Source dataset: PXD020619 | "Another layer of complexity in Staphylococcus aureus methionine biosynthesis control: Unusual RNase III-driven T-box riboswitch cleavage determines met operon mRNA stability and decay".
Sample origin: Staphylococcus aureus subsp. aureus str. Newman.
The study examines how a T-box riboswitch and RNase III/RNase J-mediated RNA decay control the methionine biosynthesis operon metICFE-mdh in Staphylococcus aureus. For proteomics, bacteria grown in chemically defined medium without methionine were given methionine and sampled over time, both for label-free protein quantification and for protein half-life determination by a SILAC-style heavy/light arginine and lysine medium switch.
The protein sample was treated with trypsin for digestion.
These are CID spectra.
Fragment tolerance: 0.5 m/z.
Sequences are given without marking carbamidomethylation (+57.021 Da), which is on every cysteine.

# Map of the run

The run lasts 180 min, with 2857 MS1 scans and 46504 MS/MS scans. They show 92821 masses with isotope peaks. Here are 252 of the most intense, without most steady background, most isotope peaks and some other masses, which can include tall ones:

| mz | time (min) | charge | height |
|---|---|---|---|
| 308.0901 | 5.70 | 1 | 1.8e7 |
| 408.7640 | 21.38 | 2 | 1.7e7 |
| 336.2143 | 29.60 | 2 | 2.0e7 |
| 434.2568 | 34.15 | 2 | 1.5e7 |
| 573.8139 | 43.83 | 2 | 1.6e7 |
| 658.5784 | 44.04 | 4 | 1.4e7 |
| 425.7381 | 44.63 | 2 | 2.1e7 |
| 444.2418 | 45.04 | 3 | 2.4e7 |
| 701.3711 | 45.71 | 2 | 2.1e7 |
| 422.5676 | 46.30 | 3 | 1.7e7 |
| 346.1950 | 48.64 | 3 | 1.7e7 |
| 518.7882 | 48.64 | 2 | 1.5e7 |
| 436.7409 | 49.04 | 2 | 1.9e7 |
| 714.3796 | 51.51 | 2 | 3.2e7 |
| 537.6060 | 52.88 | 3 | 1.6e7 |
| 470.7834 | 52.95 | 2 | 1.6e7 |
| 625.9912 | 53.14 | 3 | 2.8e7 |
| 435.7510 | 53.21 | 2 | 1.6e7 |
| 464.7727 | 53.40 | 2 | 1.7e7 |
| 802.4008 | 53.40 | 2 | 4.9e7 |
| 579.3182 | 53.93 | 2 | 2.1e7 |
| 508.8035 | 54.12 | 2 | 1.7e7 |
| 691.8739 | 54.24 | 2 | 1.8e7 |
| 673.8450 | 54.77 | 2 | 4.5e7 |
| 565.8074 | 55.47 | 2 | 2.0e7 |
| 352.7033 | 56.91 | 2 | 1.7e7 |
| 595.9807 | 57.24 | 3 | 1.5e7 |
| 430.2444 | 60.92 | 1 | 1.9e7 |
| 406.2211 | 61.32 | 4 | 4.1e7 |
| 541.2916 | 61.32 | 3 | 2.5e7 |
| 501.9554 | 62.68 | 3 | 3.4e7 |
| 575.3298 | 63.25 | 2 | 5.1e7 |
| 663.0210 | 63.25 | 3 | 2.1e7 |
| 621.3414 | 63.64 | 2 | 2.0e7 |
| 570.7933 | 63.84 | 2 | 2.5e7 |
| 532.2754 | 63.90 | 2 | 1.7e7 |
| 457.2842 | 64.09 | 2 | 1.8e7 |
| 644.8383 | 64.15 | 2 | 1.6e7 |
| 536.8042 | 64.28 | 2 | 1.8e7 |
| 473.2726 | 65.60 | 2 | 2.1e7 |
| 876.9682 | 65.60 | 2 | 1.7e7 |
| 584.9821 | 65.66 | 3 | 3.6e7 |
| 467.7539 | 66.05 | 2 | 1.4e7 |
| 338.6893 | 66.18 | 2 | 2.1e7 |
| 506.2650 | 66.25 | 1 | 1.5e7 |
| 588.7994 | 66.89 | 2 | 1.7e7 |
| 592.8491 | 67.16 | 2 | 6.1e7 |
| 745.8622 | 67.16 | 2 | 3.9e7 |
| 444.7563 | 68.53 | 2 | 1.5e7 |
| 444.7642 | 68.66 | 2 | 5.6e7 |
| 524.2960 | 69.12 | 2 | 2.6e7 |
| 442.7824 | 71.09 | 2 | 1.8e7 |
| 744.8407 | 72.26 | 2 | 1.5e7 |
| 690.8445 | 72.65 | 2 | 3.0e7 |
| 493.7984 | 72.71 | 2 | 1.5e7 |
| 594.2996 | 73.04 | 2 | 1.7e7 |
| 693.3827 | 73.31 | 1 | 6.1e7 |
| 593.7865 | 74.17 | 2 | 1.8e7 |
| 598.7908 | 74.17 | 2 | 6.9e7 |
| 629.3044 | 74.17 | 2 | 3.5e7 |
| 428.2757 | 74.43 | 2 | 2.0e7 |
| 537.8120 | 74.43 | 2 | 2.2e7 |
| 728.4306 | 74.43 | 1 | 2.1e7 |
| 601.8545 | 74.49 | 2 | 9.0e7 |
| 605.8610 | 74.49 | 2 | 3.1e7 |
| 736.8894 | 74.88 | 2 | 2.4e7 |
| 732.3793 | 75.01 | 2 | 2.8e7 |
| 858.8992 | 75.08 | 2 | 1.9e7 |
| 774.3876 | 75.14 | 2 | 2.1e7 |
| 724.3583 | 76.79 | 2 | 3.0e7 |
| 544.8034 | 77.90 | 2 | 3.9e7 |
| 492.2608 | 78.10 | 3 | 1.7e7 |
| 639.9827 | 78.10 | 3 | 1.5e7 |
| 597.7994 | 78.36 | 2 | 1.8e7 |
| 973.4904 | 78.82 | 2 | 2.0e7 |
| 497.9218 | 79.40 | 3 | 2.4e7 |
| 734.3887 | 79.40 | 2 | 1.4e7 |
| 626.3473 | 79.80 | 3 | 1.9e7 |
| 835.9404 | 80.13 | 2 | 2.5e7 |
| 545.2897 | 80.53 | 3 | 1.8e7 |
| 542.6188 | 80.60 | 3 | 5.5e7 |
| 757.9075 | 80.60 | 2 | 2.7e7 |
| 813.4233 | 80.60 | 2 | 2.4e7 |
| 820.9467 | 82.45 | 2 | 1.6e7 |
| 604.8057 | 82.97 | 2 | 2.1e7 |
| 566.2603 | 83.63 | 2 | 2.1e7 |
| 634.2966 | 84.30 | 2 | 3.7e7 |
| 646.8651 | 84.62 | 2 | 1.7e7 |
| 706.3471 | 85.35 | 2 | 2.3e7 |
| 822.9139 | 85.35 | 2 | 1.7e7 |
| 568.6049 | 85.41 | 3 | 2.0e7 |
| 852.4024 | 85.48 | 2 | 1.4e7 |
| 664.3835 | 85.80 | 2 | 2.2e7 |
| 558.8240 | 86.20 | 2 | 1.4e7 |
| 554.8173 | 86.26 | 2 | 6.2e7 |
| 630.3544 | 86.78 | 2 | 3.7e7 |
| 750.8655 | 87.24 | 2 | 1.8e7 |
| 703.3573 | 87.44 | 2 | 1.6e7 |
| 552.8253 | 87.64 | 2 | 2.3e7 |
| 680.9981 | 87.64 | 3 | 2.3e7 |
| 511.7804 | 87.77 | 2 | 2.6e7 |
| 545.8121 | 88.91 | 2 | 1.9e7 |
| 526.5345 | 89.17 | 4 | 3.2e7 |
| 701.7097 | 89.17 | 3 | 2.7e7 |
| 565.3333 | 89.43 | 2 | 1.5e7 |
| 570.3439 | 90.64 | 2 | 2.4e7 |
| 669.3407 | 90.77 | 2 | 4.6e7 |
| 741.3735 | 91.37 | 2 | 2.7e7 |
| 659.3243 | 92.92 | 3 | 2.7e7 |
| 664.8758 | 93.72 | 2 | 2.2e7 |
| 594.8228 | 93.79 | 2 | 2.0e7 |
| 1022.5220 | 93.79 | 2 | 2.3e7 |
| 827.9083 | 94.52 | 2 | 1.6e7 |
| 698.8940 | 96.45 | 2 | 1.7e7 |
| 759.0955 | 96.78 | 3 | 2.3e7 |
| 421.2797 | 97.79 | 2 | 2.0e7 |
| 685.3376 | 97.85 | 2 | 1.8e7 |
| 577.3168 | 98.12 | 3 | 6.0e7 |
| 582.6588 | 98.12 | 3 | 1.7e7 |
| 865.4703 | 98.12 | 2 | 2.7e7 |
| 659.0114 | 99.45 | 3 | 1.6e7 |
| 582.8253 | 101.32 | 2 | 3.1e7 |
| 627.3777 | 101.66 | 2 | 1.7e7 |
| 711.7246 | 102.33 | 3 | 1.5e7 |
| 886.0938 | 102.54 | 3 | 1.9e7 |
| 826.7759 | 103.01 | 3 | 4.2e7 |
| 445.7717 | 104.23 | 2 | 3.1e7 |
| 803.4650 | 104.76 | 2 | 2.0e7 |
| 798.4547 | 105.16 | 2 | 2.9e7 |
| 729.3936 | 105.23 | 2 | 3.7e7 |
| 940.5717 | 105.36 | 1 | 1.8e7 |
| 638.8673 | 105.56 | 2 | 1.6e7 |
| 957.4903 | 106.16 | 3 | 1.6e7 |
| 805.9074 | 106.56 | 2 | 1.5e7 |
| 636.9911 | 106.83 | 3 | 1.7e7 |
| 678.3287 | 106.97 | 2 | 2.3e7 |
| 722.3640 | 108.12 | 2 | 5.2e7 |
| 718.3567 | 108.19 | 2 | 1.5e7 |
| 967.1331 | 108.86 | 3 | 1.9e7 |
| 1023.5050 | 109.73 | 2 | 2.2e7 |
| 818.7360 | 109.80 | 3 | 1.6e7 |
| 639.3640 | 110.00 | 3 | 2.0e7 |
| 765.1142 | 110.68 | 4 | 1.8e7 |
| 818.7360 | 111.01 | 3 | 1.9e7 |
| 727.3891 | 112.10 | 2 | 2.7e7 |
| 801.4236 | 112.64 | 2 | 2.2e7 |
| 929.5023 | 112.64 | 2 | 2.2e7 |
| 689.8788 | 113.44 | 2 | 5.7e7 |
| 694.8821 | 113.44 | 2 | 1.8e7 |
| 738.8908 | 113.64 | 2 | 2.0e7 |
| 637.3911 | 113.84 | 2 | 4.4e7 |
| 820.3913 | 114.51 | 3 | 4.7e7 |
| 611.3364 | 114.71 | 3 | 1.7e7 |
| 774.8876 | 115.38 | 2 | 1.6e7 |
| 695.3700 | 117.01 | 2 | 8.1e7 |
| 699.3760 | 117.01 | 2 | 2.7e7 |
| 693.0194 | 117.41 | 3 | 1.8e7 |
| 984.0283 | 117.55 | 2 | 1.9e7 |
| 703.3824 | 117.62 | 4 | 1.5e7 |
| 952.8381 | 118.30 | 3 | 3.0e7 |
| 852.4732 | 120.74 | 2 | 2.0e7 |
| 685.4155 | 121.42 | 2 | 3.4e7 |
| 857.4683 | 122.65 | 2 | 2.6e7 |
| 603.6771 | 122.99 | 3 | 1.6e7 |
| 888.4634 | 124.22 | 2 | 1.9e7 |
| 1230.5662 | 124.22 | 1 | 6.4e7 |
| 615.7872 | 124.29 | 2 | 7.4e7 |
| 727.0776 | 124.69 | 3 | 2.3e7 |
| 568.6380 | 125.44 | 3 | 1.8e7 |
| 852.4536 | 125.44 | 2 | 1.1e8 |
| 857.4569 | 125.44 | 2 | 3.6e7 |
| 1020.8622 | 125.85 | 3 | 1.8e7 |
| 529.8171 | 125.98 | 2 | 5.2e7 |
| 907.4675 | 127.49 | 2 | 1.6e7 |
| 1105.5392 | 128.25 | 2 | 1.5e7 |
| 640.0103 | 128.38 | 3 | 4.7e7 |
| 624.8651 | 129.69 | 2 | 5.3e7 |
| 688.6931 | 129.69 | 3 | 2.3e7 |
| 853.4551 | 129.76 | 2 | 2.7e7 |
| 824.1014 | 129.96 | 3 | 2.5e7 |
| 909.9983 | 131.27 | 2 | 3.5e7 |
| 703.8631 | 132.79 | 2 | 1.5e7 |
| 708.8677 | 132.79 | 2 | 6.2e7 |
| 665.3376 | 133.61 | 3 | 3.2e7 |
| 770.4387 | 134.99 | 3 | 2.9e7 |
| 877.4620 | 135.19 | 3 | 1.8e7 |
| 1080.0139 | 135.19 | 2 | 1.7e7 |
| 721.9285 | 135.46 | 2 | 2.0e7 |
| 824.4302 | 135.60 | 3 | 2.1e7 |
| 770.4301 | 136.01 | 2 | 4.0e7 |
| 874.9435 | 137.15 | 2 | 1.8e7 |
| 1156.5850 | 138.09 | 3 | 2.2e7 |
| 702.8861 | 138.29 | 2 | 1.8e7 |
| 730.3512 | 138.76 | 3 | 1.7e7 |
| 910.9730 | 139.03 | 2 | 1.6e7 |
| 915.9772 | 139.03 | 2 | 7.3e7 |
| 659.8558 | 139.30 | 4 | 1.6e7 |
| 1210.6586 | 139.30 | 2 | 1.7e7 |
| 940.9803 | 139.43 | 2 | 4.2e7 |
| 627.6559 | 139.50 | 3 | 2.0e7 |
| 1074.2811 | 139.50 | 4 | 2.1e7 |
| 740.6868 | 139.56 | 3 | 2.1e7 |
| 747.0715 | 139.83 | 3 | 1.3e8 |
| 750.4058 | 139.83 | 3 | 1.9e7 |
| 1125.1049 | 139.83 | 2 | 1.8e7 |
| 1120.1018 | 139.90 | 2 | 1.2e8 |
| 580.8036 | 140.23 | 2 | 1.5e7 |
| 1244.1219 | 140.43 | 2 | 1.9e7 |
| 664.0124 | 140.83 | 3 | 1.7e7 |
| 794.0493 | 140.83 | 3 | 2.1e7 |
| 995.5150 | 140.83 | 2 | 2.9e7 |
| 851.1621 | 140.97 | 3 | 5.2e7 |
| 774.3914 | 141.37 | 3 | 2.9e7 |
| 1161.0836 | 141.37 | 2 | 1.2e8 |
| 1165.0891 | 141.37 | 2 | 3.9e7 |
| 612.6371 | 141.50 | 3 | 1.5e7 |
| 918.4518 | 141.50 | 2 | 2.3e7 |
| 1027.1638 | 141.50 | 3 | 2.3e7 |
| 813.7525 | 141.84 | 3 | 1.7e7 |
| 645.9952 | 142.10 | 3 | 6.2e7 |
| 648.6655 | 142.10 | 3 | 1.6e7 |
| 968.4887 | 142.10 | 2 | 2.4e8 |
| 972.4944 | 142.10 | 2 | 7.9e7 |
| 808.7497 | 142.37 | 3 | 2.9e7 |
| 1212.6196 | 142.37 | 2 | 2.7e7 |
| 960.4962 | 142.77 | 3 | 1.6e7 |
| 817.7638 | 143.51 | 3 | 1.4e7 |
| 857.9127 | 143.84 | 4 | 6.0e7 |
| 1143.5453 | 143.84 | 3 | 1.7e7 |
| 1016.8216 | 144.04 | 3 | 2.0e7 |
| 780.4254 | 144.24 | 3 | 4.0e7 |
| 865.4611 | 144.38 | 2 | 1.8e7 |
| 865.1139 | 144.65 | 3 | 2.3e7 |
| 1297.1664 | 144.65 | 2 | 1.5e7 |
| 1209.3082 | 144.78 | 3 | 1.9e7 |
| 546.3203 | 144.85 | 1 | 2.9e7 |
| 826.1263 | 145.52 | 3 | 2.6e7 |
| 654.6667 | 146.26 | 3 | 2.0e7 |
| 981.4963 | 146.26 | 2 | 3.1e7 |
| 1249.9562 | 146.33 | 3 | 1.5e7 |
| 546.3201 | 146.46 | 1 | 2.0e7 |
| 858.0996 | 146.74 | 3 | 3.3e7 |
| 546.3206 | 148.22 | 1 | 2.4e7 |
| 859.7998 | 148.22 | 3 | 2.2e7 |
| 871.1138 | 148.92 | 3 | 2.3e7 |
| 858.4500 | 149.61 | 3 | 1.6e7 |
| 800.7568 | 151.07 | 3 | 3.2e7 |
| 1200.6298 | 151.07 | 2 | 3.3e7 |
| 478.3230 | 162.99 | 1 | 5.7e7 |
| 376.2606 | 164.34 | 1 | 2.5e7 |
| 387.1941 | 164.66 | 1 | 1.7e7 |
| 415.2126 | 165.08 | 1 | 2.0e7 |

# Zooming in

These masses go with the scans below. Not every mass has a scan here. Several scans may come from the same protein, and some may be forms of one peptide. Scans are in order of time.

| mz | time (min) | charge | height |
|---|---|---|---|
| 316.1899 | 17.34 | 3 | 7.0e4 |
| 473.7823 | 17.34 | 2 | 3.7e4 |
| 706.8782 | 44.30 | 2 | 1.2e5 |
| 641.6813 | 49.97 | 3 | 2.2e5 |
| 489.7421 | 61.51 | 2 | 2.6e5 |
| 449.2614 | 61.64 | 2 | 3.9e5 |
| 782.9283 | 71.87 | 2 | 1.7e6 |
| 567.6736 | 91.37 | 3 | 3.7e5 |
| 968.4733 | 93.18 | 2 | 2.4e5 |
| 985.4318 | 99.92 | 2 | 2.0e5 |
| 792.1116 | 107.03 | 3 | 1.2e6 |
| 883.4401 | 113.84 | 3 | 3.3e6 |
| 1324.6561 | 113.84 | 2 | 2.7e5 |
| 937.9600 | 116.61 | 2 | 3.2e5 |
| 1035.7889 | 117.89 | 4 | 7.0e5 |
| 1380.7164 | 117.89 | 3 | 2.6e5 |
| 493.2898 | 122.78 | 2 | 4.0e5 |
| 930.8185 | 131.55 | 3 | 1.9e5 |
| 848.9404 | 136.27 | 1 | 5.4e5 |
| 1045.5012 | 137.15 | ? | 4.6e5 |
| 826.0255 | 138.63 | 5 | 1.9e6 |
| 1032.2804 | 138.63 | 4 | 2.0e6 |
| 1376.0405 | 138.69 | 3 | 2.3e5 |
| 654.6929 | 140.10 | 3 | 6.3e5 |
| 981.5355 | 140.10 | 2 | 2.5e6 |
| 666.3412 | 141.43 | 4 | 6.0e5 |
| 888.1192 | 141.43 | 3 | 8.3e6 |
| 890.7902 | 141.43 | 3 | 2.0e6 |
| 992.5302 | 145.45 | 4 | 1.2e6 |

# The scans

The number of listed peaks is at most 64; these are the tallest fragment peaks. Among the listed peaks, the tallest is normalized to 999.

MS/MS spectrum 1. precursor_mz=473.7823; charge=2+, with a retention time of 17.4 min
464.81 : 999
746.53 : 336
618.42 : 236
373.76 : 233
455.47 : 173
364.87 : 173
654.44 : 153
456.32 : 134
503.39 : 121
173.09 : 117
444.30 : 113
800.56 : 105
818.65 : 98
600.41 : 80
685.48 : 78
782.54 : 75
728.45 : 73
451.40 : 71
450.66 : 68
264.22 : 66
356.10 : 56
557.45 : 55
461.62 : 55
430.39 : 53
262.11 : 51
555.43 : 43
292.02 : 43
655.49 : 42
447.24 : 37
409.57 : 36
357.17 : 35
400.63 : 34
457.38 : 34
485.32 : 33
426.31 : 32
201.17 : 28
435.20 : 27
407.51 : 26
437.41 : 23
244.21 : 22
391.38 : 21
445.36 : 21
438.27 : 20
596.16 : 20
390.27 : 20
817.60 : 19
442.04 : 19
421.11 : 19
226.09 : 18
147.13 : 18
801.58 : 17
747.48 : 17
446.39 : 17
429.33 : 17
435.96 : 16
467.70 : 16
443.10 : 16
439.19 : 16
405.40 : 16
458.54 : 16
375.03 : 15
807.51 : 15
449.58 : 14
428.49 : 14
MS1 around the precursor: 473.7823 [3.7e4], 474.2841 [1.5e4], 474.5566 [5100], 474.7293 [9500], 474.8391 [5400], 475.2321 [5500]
Peptide: SIKDLKDK
Assignment confidence: high
Fragment matches: [(147.13, "y(1)"), (262.11, "y(2)"), (390.27, "y(3)"), (503.39, "y(4)"), (618.42, "y(5)"), (746.53, "y(6)"), (373.76, "y(6)(2+)"), (430.39, "y(7)(2+)"), (201.17, "b(2)"), (444.30, "b(4)"), (557.45, "b(5)"), (685.48, "b(6)"), (800.56, "b(7)"), (244.21, "y(2)-H2O"), (485.32, "y(4)-H2O"), (600.41, "y(5)-H2O"), (728.45, "y(6)-H2O"), (364.87, "y(6)-H2O(2+)"), (426.31, "b(4)-H2O"), (782.54, "b(7)-H2O"), (173.09, "a(2)"), (464.81, "precursor-H2O(2+)"), (445.36, "b(4) isotope"), (747.48, "y(6) isotope"), (801.58, "b(7) isotope")]

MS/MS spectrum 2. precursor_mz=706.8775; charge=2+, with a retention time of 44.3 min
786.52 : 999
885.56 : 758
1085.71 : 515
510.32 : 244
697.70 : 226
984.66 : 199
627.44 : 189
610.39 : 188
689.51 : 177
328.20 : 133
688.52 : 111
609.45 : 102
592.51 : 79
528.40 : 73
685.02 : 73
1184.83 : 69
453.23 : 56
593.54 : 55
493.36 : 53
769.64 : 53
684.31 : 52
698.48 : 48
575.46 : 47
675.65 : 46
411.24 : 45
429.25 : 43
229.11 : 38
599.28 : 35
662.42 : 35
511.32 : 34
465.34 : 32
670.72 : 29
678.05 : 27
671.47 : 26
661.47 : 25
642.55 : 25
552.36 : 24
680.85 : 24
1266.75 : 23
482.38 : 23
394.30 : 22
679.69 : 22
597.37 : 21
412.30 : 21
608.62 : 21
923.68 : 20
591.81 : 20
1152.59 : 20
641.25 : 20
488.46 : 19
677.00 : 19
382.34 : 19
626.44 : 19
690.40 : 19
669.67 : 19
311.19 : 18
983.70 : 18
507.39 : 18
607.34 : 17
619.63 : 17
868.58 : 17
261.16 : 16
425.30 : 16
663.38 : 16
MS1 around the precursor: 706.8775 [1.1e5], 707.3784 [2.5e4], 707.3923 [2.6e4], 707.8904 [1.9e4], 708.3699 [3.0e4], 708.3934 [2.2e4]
Peptide: NNVTVVPNSNINK
Assignment confidence: high
Fragment matches: [(488.46, "y(4)"), (575.46, "y(5)"), (689.51, "y(6)"), (786.52, "y(7)"), (885.56, "y(8)"), (984.66, "y(9)"), (1085.71, "y(10)"), (1184.83, "y(11)"), (229.11, "b(2)"), (328.20, "b(3)"), (429.25, "b(4)"), (528.40, "b(5)"), (627.44, "b(6)"), (1266.75, "b(12)"), (311.19, "b(3)-NH3"), (411.24, "b(4)-H2O"), (510.32, "b(5)-H2O"), (609.45, "b(6)-H2O"), (610.39, "b(6)-NH3"), (697.70, "precursor-H2O(2+)"), (690.40, "y(6) isotope")]

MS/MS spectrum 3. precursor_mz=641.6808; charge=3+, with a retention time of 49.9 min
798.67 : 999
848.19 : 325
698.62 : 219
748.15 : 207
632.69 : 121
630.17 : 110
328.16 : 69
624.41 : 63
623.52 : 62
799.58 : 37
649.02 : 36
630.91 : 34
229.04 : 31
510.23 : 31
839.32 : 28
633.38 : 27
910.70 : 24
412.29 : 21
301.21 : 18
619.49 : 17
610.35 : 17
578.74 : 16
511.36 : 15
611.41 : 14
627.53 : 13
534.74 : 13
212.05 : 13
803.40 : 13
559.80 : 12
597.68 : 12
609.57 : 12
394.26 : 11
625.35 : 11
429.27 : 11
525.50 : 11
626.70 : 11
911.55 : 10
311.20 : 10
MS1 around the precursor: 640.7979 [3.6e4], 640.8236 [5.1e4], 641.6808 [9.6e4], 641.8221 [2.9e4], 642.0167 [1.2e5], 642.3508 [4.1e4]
Peptide: NNVTVVPNSNINKVEPGK
Assignment confidence: fairly high
Fragment matches: [(649.02, "y(12)(2+)"), (698.62, "y(13)(2+)"), (748.15, "y(14)(2+)"), (798.67, "y(15)(2+)"), (848.19, "y(16)(2+)"), (229.04, "b(2)"), (328.16, "b(3)"), (510.23, "b(5)-H2O")]

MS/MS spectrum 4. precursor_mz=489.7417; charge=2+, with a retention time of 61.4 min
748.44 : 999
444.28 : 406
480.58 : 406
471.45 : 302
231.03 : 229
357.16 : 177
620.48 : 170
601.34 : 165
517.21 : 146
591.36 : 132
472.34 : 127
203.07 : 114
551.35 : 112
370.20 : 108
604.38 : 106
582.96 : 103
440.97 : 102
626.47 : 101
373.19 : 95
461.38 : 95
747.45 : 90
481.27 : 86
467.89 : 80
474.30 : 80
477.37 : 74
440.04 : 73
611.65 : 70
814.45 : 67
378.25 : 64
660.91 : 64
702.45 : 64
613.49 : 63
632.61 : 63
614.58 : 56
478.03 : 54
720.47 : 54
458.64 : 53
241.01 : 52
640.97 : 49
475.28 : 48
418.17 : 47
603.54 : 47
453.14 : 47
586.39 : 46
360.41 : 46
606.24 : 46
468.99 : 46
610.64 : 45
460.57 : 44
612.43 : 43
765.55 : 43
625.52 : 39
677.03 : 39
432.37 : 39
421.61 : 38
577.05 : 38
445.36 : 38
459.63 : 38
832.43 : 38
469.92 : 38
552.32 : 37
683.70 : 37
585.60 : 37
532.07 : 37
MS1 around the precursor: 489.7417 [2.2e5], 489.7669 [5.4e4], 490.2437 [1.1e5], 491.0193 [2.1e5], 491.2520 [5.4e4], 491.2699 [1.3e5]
Peptide: EEEFSPLK
Assignment confidence: fairly high
Fragment matches: [(357.16, "y(3)"), (444.28, "y(4)"), (591.36, "y(5)"), (720.47, "y(6)"), (702.45, "y(6)-H2O"), (241.01, "b(2)-H2O"), (370.20, "b(3)-H2O"), (517.21, "b(4)-H2O"), (814.45, "b(7)-H2O"), (231.03, "a(2)"), (480.58, "precursor-H2O(2+)"), (445.36, "y(4) isotope")]

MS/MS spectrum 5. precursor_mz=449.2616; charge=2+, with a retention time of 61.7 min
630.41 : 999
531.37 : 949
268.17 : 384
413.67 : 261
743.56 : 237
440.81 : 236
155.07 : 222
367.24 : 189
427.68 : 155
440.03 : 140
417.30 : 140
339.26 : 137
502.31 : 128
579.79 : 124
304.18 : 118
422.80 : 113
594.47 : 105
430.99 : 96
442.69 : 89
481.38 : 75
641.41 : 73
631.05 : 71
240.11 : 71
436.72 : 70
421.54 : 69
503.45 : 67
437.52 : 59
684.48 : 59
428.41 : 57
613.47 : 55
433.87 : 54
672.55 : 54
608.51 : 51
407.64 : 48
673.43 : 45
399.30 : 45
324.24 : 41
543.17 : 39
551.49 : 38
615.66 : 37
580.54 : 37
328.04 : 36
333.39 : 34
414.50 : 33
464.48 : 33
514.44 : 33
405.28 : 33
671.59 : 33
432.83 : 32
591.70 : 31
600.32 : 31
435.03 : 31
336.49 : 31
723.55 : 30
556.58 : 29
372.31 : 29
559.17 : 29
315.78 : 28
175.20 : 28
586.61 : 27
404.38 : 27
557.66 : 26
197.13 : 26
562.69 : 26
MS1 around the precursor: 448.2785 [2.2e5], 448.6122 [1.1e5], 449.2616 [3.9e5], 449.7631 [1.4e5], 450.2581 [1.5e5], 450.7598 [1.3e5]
Peptide: (+26)-AGIVNLER
Assignment confidence: fairly high
Fragment matches: [(175.20, "y(1)"), (304.18, "y(2)"), (417.30, "y(3)"), (531.37, "y(4)"), (630.41, "y(5)"), (743.56, "y(6)"), (155.07, "b(2)"), (268.17, "b(3)"), (367.24, "b(4)"), (481.38, "b(5)"), (594.47, "b(6)"), (723.55, "b(7)"), (399.30, "y(3)-H2O"), (339.26, "a(4)")]

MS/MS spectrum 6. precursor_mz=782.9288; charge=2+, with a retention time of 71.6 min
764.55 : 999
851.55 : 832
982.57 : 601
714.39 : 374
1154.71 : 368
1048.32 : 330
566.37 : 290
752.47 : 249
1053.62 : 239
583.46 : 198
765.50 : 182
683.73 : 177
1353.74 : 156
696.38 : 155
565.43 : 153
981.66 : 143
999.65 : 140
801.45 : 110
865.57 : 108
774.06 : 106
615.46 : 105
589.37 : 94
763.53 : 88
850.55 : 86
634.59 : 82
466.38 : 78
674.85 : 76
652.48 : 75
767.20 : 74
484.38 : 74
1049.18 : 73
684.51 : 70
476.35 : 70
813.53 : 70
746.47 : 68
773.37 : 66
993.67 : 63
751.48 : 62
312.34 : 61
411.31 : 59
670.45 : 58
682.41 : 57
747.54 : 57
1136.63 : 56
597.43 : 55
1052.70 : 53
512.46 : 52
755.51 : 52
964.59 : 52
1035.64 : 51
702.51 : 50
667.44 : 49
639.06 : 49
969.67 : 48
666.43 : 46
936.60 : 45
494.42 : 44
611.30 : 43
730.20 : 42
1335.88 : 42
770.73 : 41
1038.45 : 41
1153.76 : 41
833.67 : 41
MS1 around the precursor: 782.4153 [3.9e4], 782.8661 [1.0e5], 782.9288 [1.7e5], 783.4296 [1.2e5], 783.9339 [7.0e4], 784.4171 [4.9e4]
Peptide: VVLVTAMSPTPAGEGK(+8)
Assignment confidence: high
Fragment matches: [(566.37, "y(6)"), (667.44, "y(7)"), (764.55, "y(8)"), (851.55, "y(9)"), (982.57, "y(10)"), (1053.62, "y(11)"), (1154.71, "y(12)"), (312.34, "b(3)"), (411.31, "b(4)"), (512.46, "b(5)"), (583.46, "b(6)"), (714.39, "b(7)"), (801.45, "b(8)"), (999.65, "b(10)"), (1353.74, "b(14)"), (746.47, "y(8)-H2O"), (964.59, "y(10)-H2O"), (1035.64, "y(11)-H2O"), (1136.63, "y(12)-H2O"), (494.42, "b(5)-H2O"), (565.43, "b(6)-H2O"), (696.38, "b(7)-H2O"), (981.66, "b(10)-H2O"), (1335.88, "b(14)-H2O"), (484.38, "a(5)"), (774.06, "precursor-H2O(2+)"), (765.50, "y(8) isotope")]

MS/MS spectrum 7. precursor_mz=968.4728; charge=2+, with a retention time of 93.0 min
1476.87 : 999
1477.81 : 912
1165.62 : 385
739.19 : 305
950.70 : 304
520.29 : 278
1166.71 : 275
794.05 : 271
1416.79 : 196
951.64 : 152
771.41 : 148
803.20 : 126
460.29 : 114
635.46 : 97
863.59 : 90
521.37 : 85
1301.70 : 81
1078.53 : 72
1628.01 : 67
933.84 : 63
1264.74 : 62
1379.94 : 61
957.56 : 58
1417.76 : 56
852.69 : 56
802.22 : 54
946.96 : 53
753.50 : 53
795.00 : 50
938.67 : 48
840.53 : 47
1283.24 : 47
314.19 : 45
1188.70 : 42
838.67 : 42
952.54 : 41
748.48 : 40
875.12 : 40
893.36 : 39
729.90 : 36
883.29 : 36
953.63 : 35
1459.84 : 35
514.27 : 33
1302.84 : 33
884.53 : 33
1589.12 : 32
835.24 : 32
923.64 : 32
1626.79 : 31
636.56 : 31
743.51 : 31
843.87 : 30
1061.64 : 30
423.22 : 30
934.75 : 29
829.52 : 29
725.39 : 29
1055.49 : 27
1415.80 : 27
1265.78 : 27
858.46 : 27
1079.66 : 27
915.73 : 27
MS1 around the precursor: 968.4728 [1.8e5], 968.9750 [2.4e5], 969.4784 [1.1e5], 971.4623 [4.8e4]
Peptide: MTVQPDVSQSDIDPLYK
Assignment confidence: high
Fragment matches: [(423.22, "y(3)"), (520.29, "y(4)"), (635.46, "y(5)"), (748.48, "y(6)"), (863.59, "y(7)"), (950.70, "y(8)"), (1078.53, "y(9)"), (1165.62, "y(10)"), (1264.74, "y(11)"), (1379.94, "y(12)"), (1476.87, "y(13)"), (739.19, "y(13)(2+)"), (803.20, "y(14)(2+)"), (852.69, "y(15)(2+)"), (460.29, "b(4)"), (771.41, "b(7)"), (858.46, "b(8)"), (1188.70, "b(11)"), (1301.70, "b(12)"), (1416.79, "b(13)"), (1626.79, "b(15)"), (1061.64, "y(9)-NH3"), (1459.84, "y(13)-NH3"), (794.05, "y(14)-H2O(2+)"), (314.19, "b(3)-H2O"), (753.50, "b(7)-H2O"), (840.53, "b(8)-H2O"), (1055.49, "b(10)-H2O"), (743.51, "a(7)"), (521.37, "y(4) isotope"), (636.56, "y(5) isotope"), (951.64, "y(8) isotope"), (1079.66, "y(9) isotope"), (1166.71, "y(10) isotope"), (1265.78, "y(11) isotope"), (1302.84, "b(12) isotope"), (1417.76, "b(13) isotope"), (1477.81, "y(13) isotope")]

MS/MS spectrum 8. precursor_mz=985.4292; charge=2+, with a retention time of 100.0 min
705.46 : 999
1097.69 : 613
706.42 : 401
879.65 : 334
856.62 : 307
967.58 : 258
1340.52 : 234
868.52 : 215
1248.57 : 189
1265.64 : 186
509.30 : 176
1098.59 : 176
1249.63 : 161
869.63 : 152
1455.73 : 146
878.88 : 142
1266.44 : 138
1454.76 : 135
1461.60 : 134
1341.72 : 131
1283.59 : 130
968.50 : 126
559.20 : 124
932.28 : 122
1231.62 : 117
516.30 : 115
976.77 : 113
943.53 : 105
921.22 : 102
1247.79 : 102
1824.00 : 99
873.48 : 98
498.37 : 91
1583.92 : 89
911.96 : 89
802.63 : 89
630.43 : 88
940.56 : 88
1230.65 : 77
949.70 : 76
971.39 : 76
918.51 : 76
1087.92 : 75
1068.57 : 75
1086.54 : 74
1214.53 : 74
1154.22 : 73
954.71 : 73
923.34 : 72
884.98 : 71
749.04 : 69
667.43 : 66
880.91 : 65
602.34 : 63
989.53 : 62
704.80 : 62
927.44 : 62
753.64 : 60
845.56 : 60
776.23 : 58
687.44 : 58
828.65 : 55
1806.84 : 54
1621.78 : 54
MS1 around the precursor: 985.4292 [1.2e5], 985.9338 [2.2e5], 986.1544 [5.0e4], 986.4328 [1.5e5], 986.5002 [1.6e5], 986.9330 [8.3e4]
Peptide: (pyro)-QFKENGWDNYPVCMAK
Assignment confidence: high
Fragment matches: [(509.30, "y(4)"), (705.46, "y(6)"), (868.52, "y(7)"), (1097.69, "y(9)"), (1283.59, "y(10)"), (1454.76, "y(12)"), (1583.92, "y(13)"), (856.62, "y(14)(2+)"), (516.30, "b(4)"), (630.43, "b(5)"), (873.48, "b(7)"), (1265.64, "b(10)"), (1461.60, "b(12)"), (1621.78, "b(13)"), (1824.00, "b(15)"), (921.22, "y(15)-H2O(2+)"), (498.37, "b(4)-H2O"), (971.39, "b(8)-NH3"), (1248.57, "b(10)-NH3"), (1806.84, "b(15)-NH3"), (602.34, "a(5)"), (845.56, "a(7)"), (976.77, "precursor-H2O(2+)"), (706.42, "y(6) isotope"), (869.63, "y(7) isotope"), (1098.59, "y(9) isotope"), (1249.63, "b(10)-NH3 isotope"), (1266.44, "b(10) isotope"), (1455.73, "y(12) isotope")]

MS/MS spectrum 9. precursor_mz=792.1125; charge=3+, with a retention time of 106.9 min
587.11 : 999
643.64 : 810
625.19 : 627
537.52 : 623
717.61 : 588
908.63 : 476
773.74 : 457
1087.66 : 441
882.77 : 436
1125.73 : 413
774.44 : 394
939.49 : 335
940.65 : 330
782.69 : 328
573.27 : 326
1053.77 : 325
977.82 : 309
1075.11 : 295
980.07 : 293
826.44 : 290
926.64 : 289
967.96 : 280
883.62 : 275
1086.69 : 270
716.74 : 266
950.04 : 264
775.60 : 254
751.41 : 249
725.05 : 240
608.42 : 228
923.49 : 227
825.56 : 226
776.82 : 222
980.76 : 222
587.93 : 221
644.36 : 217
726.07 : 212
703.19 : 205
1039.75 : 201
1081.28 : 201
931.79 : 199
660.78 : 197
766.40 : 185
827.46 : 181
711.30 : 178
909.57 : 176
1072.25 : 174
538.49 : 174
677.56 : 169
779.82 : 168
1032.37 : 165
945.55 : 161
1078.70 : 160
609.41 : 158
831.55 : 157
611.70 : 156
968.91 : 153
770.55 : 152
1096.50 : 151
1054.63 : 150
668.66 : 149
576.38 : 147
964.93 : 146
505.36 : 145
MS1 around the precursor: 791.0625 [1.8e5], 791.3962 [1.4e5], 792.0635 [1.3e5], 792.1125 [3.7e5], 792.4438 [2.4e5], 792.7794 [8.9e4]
Peptide: none found

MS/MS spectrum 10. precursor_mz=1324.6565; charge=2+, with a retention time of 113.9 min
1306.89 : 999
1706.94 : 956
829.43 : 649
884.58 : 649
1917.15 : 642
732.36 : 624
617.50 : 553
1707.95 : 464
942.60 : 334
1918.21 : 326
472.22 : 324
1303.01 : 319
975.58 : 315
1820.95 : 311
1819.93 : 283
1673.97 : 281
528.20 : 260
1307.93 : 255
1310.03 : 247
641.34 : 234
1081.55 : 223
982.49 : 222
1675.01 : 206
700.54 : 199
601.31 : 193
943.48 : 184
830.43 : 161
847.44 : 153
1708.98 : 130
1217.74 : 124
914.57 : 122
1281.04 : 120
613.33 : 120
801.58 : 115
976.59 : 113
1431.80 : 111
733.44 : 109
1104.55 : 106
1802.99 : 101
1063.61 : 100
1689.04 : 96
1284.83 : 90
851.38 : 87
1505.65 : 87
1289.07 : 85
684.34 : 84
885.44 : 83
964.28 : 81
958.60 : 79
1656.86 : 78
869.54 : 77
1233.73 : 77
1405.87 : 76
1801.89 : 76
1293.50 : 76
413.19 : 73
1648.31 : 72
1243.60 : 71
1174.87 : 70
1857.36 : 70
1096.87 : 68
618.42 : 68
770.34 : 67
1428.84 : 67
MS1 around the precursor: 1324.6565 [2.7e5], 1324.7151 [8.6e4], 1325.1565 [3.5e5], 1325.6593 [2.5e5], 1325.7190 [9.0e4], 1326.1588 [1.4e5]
Peptide: SRLDEVEIPYQTLEQDDIESIR
Assignment confidence: high
Fragment matches: [(617.50, "y(5)"), (732.36, "y(6)"), (847.44, "y(7)"), (975.58, "y(8)"), (1104.55, "y(9)"), (1217.74, "y(10)"), (1706.94, "y(14)"), (1819.93, "y(15)"), (472.22, "b(4)"), (601.31, "b(5)"), (700.54, "b(6)"), (829.43, "b(7)"), (942.60, "b(8)"), (1431.80, "b(12)"), (1673.97, "b(14)"), (1917.15, "b(16)"), (958.60, "y(8)-NH3"), (1428.84, "y(12)-H2O"), (1689.04, "y(14)-H2O"), (1802.99, "y(15)-NH3"), (1656.86, "b(14)-NH3"), (801.58, "a(7)"), (914.57, "a(8)"), (1174.87, "a(10)"), (618.42, "y(5) isotope"), (733.44, "y(6) isotope"), (830.43, "b(7) isotope"), (943.48, "b(8) isotope"), (976.59, "y(8) isotope"), (1675.01, "b(14) isotope"), (1707.95, "y(14) isotope"), (1820.95, "y(15) isotope"), (1918.21, "b(16) isotope")]

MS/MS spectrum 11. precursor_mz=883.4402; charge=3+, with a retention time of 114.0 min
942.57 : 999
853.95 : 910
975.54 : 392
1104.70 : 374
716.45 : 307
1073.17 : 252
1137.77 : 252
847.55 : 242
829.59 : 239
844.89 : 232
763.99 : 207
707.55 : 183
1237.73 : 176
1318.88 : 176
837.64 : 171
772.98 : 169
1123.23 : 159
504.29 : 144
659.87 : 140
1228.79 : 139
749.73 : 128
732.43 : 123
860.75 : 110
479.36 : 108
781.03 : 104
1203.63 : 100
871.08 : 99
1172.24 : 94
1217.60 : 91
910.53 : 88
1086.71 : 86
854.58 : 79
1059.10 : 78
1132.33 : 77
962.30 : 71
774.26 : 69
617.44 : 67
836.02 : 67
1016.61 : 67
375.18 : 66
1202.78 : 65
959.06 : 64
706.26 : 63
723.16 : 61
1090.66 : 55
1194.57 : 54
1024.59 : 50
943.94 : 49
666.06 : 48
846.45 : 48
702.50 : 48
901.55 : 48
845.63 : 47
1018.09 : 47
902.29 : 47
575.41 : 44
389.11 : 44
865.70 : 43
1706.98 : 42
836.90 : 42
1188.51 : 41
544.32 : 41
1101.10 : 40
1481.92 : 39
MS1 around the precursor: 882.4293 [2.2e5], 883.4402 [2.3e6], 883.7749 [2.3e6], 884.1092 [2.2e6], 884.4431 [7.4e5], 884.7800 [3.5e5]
The same neutral mass as scan 10, in a different charge state and at about the same time. The peaks in common include that scan's b(8), y(5), y(6), y(7), y(8), y(9), y(10) and y(14).
Peptide: SRLDEVEIPYQTLEQDDIESIR
Assignment confidence: high
Fragment matches: [(375.18, "y(3)"), (504.29, "y(4)"), (617.44, "y(5)"), (732.43, "y(6)"), (847.55, "y(7)"), (975.54, "y(8)"), (1104.70, "y(9)"), (1217.60, "y(10)"), (1318.88, "y(11)"), (659.87, "y(11)(2+)"), (1706.98, "y(14)"), (853.95, "y(14)(2+)"), (910.53, "y(15)(2+)"), (1024.59, "y(17)(2+)"), (829.59, "b(7)"), (942.57, "b(8)"), (1202.78, "b(10)"), (666.06, "b(11)(2+)"), (716.45, "b(12)(2+)"), (772.98, "b(13)(2+)"), (837.64, "b(14)(2+)"), (959.06, "b(16)(2+)"), (1016.61, "b(17)(2+)"), (1073.17, "b(18)(2+)"), (1237.73, "b(21)(2+)"), (1086.71, "y(9)-H2O"), (707.55, "b(12)-H2O(2+)"), (763.99, "b(13)-H2O(2+)"), (1172.24, "b(20)-H2O(2+)"), (1228.79, "b(21)-H2O(2+)"), (1137.77, "b(19)(2+) or y(19)-H2O(2+)")]

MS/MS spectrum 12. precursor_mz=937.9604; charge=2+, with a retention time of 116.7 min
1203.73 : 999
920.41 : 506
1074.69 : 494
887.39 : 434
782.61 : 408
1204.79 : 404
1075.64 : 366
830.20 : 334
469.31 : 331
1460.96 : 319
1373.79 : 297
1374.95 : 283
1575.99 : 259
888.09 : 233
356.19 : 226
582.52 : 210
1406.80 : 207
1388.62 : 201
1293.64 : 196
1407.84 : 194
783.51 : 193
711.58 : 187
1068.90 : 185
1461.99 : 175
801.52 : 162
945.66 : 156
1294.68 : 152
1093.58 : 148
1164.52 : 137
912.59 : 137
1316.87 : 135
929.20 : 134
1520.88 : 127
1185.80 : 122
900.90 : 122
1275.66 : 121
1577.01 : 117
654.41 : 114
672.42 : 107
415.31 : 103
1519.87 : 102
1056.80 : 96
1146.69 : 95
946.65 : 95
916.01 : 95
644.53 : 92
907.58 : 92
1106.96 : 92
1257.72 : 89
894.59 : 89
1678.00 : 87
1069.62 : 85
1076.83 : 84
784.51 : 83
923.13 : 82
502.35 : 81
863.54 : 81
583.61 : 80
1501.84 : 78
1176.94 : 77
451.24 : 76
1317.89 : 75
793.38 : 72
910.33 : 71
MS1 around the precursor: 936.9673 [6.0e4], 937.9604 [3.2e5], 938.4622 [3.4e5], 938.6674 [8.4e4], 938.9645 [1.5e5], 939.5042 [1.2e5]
Peptide: TPTDSGLEEYAEILSNK(+8)
Assignment confidence: high
Fragment matches: [(356.19, "y(3)"), (469.31, "y(4)"), (582.52, "y(5)"), (711.58, "y(6)"), (782.61, "y(7)"), (945.66, "y(8)"), (1074.69, "y(9)"), (1203.73, "y(10)"), (1316.87, "y(11)"), (1373.79, "y(12)"), (1460.96, "y(13)"), (1575.99, "y(14)"), (887.39, "y(16)(2+)"), (415.31, "b(4)"), (502.35, "b(5)"), (672.42, "b(7)"), (801.52, "b(8)"), (1093.58, "b(10)"), (1164.52, "b(11)"), (1293.64, "b(12)"), (1406.80, "b(13)"), (1519.87, "b(14)"), (830.20, "y(15)-H2O(2+)"), (654.41, "b(7)-H2O"), (912.59, "b(9)-H2O"), (1146.69, "b(11)-H2O"), (1275.66, "b(12)-H2O"), (1501.84, "b(14)-H2O"), (644.53, "a(7)"), (929.20, "precursor-H2O(2+)"), (583.61, "y(5) isotope"), (946.65, "y(8) isotope"), (1075.64, "y(9) isotope"), (1204.79, "y(10) isotope"), (1294.68, "b(12) isotope"), (1317.89, "y(11) isotope"), (1374.95, "y(12) isotope"), (1407.84, "b(13) isotope"), (1461.99, "y(13) isotope"), (1577.01, "y(14) isotope")]

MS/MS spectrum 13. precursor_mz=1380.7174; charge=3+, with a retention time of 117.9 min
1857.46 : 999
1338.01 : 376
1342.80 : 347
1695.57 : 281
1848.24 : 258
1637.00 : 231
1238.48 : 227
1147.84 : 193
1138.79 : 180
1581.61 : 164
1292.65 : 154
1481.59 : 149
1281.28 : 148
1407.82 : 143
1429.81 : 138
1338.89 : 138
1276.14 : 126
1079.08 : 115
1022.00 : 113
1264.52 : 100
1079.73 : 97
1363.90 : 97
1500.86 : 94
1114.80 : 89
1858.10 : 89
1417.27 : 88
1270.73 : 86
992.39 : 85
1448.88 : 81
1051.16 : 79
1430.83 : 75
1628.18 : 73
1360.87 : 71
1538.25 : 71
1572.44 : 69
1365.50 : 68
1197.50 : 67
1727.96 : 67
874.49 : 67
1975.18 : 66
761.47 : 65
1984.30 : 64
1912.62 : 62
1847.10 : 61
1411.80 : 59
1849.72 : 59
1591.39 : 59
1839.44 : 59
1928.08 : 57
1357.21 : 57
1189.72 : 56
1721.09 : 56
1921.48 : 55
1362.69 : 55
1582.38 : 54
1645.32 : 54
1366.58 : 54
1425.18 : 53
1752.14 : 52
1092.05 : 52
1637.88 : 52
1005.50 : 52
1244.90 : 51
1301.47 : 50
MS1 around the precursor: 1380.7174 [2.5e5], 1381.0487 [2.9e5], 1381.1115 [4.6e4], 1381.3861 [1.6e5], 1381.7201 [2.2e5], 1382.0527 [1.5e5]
Peptide: DAIKPNLVQSIEGTPALVHGGPFANIAHGCNSILATETAR
Assignment confidence: fairly high
Fragment matches: [(761.47, "y(7)"), (1292.65, "y(12)"), (1429.81, "y(13)"), (1500.86, "y(14)"), (1727.96, "y(16)"), (1022.00, "y(19)(2+)"), (1079.08, "y(21)(2+)"), (1147.84, "y(22)(2+)"), (1197.50, "y(23)(2+)"), (1338.01, "y(26)(2+)"), (1481.59, "y(29)(2+)"), (1645.32, "y(32)(2+)"), (1238.48, "y(36)(3+)"), (1281.28, "y(37)(3+)"), (1342.80, "y(39)(3+)"), (1847.10, "b(18)"), (1984.30, "b(19)"), (1264.52, "b(25)(2+)"), (1425.18, "b(28)(2+)"), (1411.80, "y(13)-H2O"), (1928.08, "y(18)-H2O"), (1138.79, "y(22)-H2O(2+)"), (1244.90, "y(24)-H2O(2+)"), (1407.82, "y(28)-H2O(2+)"), (1572.44, "y(31)-H2O(2+)"), (1848.24, "y(36)-H2O(2+)"), (1448.88, "b(14)-H2O"), (1581.61, "y(31)(2+) or b(31)-H2O(2+)"), (1430.83, "y(13) isotope")]

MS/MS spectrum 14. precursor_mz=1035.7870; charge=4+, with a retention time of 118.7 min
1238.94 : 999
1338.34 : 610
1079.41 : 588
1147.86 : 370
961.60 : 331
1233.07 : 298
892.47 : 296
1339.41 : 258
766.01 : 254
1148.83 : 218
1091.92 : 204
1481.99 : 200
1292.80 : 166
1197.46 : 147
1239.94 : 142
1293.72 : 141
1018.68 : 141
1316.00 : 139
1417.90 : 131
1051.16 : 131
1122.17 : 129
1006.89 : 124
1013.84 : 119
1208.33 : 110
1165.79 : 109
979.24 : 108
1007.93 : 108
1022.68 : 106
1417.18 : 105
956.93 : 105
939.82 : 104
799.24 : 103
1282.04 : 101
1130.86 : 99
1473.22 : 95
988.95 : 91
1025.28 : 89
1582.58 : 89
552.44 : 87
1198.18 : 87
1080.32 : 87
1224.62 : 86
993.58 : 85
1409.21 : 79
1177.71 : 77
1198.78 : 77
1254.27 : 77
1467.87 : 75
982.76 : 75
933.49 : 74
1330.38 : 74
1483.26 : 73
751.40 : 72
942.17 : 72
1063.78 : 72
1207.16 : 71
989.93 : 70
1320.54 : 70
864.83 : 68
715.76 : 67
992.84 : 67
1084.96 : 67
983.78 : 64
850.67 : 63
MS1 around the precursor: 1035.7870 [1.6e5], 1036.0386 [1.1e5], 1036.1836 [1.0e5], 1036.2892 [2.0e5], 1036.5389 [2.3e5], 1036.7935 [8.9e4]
Same neutral mass as scan 13, in a different charge state. Shared peaks include scan 13's y(12), y(21)(2+), y(22)(2+) and y(23)(2+).
Peptide: DAIKPNLVQSIEGTPALVHGGPFANIAHGCNSILATETAR
Assignment confidence: fairly high
Fragment matches: [(961.60, "y(9)"), (1292.80, "y(12)"), (1079.41, "y(21)(2+)"), (1147.86, "y(22)(2+)"), (1197.46, "y(23)(2+)"), (892.47, "y(26)(3+)"), (1417.18, "y(28)(2+)"), (992.84, "b(19)(2+)"), (1207.16, "b(24)(2+)"), (1198.18, "b(24)-H2O(2+)"), (1293.72, "y(12) isotope")]

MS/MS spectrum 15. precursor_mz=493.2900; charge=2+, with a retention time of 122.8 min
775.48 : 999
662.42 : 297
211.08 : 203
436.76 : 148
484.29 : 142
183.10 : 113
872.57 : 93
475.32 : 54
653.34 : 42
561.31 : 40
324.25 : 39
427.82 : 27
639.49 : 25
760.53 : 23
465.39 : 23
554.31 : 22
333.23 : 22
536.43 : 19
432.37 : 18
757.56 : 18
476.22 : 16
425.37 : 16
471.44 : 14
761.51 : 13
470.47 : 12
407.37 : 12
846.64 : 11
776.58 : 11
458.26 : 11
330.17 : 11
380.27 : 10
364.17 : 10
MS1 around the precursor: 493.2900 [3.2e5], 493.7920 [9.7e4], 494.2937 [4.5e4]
Peptide: (+26)-IALTEVWK
Assignment confidence: very low
Fragment matches: [(333.23, "y(2)"), (561.31, "y(4)"), (662.42, "y(5)"), (775.48, "y(6)"), (211.08, "b(2)"), (324.25, "b(3)"), (554.31, "b(5)"), (653.34, "b(6)"), (183.10, "a(2)"), (484.29, "precursor-H2O(2+)"), (776.58, "y(6) isotope")]

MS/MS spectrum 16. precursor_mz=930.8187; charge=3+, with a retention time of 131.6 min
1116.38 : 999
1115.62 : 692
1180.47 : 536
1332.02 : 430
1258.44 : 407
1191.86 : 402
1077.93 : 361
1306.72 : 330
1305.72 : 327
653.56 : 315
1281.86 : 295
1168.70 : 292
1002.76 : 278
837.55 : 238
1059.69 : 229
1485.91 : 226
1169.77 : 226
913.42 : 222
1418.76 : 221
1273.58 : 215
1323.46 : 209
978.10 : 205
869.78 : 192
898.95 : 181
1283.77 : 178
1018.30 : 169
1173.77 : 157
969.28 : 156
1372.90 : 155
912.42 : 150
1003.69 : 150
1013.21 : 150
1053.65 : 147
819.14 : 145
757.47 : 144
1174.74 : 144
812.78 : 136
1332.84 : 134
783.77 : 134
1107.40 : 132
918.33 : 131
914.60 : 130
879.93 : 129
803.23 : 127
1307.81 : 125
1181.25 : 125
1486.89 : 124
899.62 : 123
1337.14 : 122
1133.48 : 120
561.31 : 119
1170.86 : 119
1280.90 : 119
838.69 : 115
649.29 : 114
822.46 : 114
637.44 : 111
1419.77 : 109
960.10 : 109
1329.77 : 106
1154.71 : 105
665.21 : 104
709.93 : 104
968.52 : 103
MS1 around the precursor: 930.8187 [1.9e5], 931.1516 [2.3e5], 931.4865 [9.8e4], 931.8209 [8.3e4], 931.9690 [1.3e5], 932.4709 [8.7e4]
Peptide: KFGVEPVVAINAFIHDTDAEVEYVK
Assignment confidence: high
Fragment matches: [(637.44, "y(5)"), (837.55, "y(7)"), (1053.65, "y(9)"), (1168.70, "y(10)"), (1305.72, "y(11)"), (653.56, "y(11)(2+)"), (1418.76, "y(12)"), (709.93, "y(12)(2+)"), (783.77, "y(13)(2+)"), (819.14, "y(14)(2+)"), (1115.62, "y(20)(2+)"), (1180.47, "y(21)(2+)"), (1258.44, "y(23)(2+)"), (1332.02, "y(24)(2+)"), (561.31, "b(5)"), (757.47, "b(7)"), (1154.71, "b(11)"), (1372.90, "b(13)"), (1485.91, "b(14)"), (869.78, "b(16)(2+)"), (1013.21, "b(19)(2+)"), (1077.93, "b(20)(2+)"), (1191.86, "b(22)(2+)"), (1273.58, "b(23)(2+)"), (803.23, "b(15)-H2O(2+)"), (899.62, "a(9)"), (838.69, "y(7) isotope"), (1169.77, "y(10) isotope"), (1306.72, "y(11) isotope"), (1419.77, "y(12) isotope"), (1486.89, "b(14) isotope")]

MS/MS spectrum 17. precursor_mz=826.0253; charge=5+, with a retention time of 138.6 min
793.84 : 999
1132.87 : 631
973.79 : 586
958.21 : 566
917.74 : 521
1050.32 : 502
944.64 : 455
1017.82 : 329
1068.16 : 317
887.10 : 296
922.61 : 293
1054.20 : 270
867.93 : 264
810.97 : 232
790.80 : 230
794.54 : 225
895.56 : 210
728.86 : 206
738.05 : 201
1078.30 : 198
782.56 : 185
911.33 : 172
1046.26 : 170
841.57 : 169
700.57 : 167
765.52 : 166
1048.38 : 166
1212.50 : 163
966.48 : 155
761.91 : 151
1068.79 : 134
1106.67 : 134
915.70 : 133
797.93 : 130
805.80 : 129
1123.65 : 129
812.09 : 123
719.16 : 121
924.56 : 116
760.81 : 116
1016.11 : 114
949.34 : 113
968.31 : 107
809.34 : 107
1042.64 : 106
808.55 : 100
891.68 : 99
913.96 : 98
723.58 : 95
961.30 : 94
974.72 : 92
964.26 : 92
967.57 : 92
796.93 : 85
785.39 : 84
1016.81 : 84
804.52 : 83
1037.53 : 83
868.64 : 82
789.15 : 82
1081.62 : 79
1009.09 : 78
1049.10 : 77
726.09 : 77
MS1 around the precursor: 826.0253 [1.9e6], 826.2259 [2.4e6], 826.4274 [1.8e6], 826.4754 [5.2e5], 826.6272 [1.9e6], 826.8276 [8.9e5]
Peptide: THLSDLDIANQSTLQPIK(+8)DIAASVGISEDALEPYGHYK(+8)
Assignment confidence: fairly high
Fragment matches: [(793.84, "y(14)(2+)"), (958.21, "y(18)(2+)"), (944.64, "y(26)(3+)"), (973.79, "y(27)(3+)"), (895.56, "b(8)"), (966.48, "b(9)"), (1050.32, "b(19)(2+)"), (1106.67, "b(20)(2+)"), (967.57, "b(9) isotope")]

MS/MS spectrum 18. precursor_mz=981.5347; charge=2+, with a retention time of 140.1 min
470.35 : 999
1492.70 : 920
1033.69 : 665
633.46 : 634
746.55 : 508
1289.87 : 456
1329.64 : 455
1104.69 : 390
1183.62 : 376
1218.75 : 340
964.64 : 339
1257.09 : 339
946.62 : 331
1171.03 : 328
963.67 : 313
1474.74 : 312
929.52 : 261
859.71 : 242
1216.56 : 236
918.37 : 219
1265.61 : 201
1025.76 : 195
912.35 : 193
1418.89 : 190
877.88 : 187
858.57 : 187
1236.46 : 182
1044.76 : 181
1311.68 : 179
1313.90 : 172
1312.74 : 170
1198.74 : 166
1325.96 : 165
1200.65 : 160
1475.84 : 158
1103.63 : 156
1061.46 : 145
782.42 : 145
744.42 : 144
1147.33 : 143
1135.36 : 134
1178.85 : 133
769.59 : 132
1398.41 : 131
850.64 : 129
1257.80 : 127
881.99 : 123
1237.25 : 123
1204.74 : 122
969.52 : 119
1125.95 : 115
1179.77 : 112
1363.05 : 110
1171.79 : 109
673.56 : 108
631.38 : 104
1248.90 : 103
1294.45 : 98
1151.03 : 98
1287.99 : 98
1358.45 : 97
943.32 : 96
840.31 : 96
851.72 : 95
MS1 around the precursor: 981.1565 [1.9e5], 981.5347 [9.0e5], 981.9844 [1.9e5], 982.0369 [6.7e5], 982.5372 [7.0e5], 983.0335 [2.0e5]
Peptide: ILDAMEANASSILYPILK
Assignment confidence: high
Fragment matches: [(470.35, "y(4)"), (633.46, "y(5)"), (746.55, "y(6)"), (859.71, "y(7)"), (946.62, "y(8)"), (1033.69, "y(9)"), (1104.69, "y(10)"), (1218.75, "y(11)"), (1289.87, "y(12)"), (1418.89, "y(13)"), (744.42, "b(7)"), (858.57, "b(8)"), (929.52, "b(9)"), (1103.63, "b(11)"), (1216.56, "b(12)"), (1329.64, "b(13)"), (1492.70, "b(14)"), (1311.68, "b(13)-H2O"), (1474.74, "b(14)-H2O"), (1475.84, "b(14)-H2O isotope")]

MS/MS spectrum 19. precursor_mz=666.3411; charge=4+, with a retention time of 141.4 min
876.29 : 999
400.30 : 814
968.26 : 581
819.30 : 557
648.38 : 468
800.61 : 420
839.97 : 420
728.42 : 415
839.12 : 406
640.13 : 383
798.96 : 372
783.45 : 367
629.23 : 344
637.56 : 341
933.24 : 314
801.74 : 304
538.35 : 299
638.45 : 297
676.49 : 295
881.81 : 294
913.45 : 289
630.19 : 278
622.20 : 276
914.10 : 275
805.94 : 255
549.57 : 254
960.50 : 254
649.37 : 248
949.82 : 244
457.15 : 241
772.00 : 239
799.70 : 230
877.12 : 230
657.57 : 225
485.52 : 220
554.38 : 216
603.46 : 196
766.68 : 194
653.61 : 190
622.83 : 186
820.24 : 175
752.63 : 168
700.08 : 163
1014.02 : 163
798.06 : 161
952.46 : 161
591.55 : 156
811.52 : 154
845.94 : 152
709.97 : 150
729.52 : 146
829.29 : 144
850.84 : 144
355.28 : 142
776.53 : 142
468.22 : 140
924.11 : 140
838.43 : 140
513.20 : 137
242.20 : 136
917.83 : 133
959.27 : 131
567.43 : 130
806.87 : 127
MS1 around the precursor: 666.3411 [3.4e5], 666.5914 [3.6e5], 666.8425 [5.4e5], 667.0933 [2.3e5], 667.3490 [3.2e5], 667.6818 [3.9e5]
Compared with scan 16, the neutral mass is about 128.10 Da lighter. Shared peaks include scan 16's y(5), y(12)(2+), y(13)(2+) and y(14)(2+). Moved by the same mass: scan 16's b(7) to 629.23 (b(6) here).
Peptide: FGVEPVVAINAFIHDTDAEVEYVK
Assignment confidence: high
Fragment matches: [(538.35, "y(4)"), (637.56, "y(5)"), (952.46, "y(8)"), (709.97, "y(12)(2+)"), (783.45, "y(13)(2+)"), (819.30, "y(14)(2+)"), (876.29, "y(15)(2+)"), (968.26, "y(17)(2+)"), (839.12, "y(23)(3+)"), (629.23, "b(6)"), (728.42, "b(7)"), (622.83, "b(12)(2+)"), (913.45, "b(17)(2+)"), (729.52, "b(7) isotope")]

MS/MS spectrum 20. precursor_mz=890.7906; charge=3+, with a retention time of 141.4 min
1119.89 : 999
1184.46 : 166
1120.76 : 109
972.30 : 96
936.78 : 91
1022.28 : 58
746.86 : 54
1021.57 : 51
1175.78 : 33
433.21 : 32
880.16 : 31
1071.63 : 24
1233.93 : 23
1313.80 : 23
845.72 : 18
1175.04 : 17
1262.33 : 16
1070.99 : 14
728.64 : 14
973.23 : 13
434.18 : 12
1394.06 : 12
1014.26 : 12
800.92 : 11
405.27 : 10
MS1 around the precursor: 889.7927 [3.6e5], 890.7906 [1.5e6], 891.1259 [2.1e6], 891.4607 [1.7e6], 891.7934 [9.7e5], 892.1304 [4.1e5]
Compared with scan 19, the neutral mass is about 8.01 Da heavier. Recurring here: that scan's b(7). Moved by the same mass, divided by the ion's charge: scan 19's y(15)(2+) to 880.16, y(17)(2+) to 972.30.
Peptide: FGVEPVVAINAFIHDTDAEVEYVK(+8)
Assignment confidence: fairly high
Fragment matches: [(1313.80, "y(11)"), (880.16, "y(15)(2+)"), (936.78, "y(16)(2+)"), (972.30, "y(17)(2+)"), (1021.57, "y(18)(2+)"), (1119.89, "y(20)(2+)"), (746.86, "y(20)(3+)"), (1184.46, "y(21)(2+)"), (1233.93, "y(22)(2+)"), (433.21, "b(4)"), (728.64, "b(7)"), (434.18, "b(4) isotope")]

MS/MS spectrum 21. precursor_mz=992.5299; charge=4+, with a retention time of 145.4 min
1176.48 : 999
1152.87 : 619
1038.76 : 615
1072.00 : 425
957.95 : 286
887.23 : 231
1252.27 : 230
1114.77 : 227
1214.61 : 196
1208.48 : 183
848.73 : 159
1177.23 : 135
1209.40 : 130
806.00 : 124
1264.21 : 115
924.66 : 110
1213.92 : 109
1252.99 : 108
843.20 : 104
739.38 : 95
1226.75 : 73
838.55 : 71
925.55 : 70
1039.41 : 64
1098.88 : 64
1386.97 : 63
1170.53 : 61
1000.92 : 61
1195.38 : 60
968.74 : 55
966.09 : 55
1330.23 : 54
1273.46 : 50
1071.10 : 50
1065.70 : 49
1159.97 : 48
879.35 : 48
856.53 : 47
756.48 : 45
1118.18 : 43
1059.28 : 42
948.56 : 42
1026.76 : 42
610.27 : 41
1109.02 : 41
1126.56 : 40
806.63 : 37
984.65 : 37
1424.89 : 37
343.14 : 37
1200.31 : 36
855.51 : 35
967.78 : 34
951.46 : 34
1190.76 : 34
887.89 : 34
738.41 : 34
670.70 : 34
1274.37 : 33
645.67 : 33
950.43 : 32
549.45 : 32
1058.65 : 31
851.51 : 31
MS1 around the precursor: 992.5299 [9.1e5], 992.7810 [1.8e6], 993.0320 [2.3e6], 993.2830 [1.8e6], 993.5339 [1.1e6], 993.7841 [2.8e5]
Peptide: GGVDLANEVLEVIDQPNSFKPLYELELPLEQKIEK
Assignment confidence: high
Fragment matches: [(984.65, "y(8)"), (1226.75, "y(10)"), (1059.28, "y(17)(2+)"), (1208.48, "y(20)(2+)"), (806.00, "y(20)(3+)"), (848.73, "y(21)(3+)"), (924.66, "y(23)(3+)"), (957.95, "y(24)(3+)"), (1213.92, "y(31)(3+)"), (1252.27, "y(32)(3+)"), (855.51, "b(9)"), (1424.89, "b(14)"), (610.27, "b(7)-NH3"), (738.41, "b(8)-H2O"), (739.38, "b(8)-NH3"), (950.43, "b(10)-H2O"), (951.46, "b(10)-NH3"), (887.23, "y(22)(3+) or y(7)")]

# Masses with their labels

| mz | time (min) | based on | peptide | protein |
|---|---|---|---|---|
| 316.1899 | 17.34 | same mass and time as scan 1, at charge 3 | SIKDLKDK | fhs |
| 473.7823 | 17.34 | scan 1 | SIKDLKDK | fhs |
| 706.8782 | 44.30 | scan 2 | NNVTVVPNSNINK | Type II NADH:quinone oxidoreductase (A0A0H3K7R5) |
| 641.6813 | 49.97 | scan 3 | NNVTVVPNSNINKVEPGK | Type II NADH:quinone oxidoreductase (A0A0H3K7R5) |
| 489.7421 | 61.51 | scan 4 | EEEFSPLK | - |
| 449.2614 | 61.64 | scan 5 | (+26)-AGIVNLER | fhs |
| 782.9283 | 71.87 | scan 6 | VVLVTAMSPTPAGEGK(+8) | fhs |
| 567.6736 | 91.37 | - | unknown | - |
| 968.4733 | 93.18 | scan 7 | MTVQPDVSQSDIDPLYK | Uncharacterized protein (A0A0H3KE83) |
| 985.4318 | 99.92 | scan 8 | (pyro)-QFKENGWDNYPVCMAK | fhs |
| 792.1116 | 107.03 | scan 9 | unknown | - |
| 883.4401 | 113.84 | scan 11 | SRLDEVEIPYQTLEQDDIESIR | Uncharacterized protein (A0A0H3KGE4) |
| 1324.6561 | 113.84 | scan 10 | SRLDEVEIPYQTLEQDDIESIR | Uncharacterized protein (A0A0H3KGE4) |
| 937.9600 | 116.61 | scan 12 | TPTDSGLEEYAEILSNK(+8) | Uncharacterized protein (A0A0H3KGE4) |
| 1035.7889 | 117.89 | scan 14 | DAIKPNLVQSIEGTPALVHGGPFANIAHGCNSILATETAR | fhs |
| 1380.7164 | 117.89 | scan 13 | DAIKPNLVQSIEGTPALVHGGPFANIAHGCNSILATETAR | fhs |
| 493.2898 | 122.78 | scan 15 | (+26)-IALTEVWK (only a guess) | fhs, if the peptide is right |
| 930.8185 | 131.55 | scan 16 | KFGVEPVVAINAFIHDTDAEVEYVK | fhs |
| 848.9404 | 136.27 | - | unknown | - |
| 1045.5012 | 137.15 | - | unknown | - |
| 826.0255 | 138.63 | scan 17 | THLSDLDIANQSTLQPIK(+8)DIAASVGISEDALEPYGHYK(+8) | fhs |
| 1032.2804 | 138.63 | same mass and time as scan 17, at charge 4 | THLSDLDIANQSTLQPIK(+8)DIAASVGISEDALEPYGHYK(+8) | fhs |
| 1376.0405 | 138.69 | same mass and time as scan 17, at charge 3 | THLSDLDIANQSTLQPIK(+8)DIAASVGISEDALEPYGHYK(+8) | fhs |
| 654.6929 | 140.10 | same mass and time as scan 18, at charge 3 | ILDAMEANASSILYPILK | folE2 |
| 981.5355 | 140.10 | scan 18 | ILDAMEANASSILYPILK | folE2 |
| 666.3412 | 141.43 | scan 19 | FGVEPVVAINAFIHDTDAEVEYVK | fhs |
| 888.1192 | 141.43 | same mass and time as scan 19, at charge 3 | FGVEPVVAINAFIHDTDAEVEYVK | fhs |
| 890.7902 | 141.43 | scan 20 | FGVEPVVAINAFIHDTDAEVEYVK(+8) | fhs |
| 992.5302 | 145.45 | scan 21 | GGVDLANEVLEVIDQPNSFKPLYELELPLEQKIEK | fhs |

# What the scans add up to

- Scans 1, 5, 6, 8, 13, 14, 16, 17, 19, 20 and 21: 9 peptides of Formate--tetrahydrofolate ligase (fhs, A6QHR5). These scans cover residues 2-39, 56-71, 211-218, 250-289, 355-362, 369-393, 415-449 and 472-487 of its 555 residues. Scan 15 may belong here too.
- Scans 2 and 3: 2 peptides of Type II NADH:quinone oxidoreductase (NWMN_0809, A0A0H3K7R5). These scans cover residues 196-213 of its 354 residues.
- Scans 10, 11 and 12: 2 peptides of Uncharacterized protein (NWMN_1324, A0A0H3KGE4). These scans cover residues 72-88 and 233-254 of its 269 residues.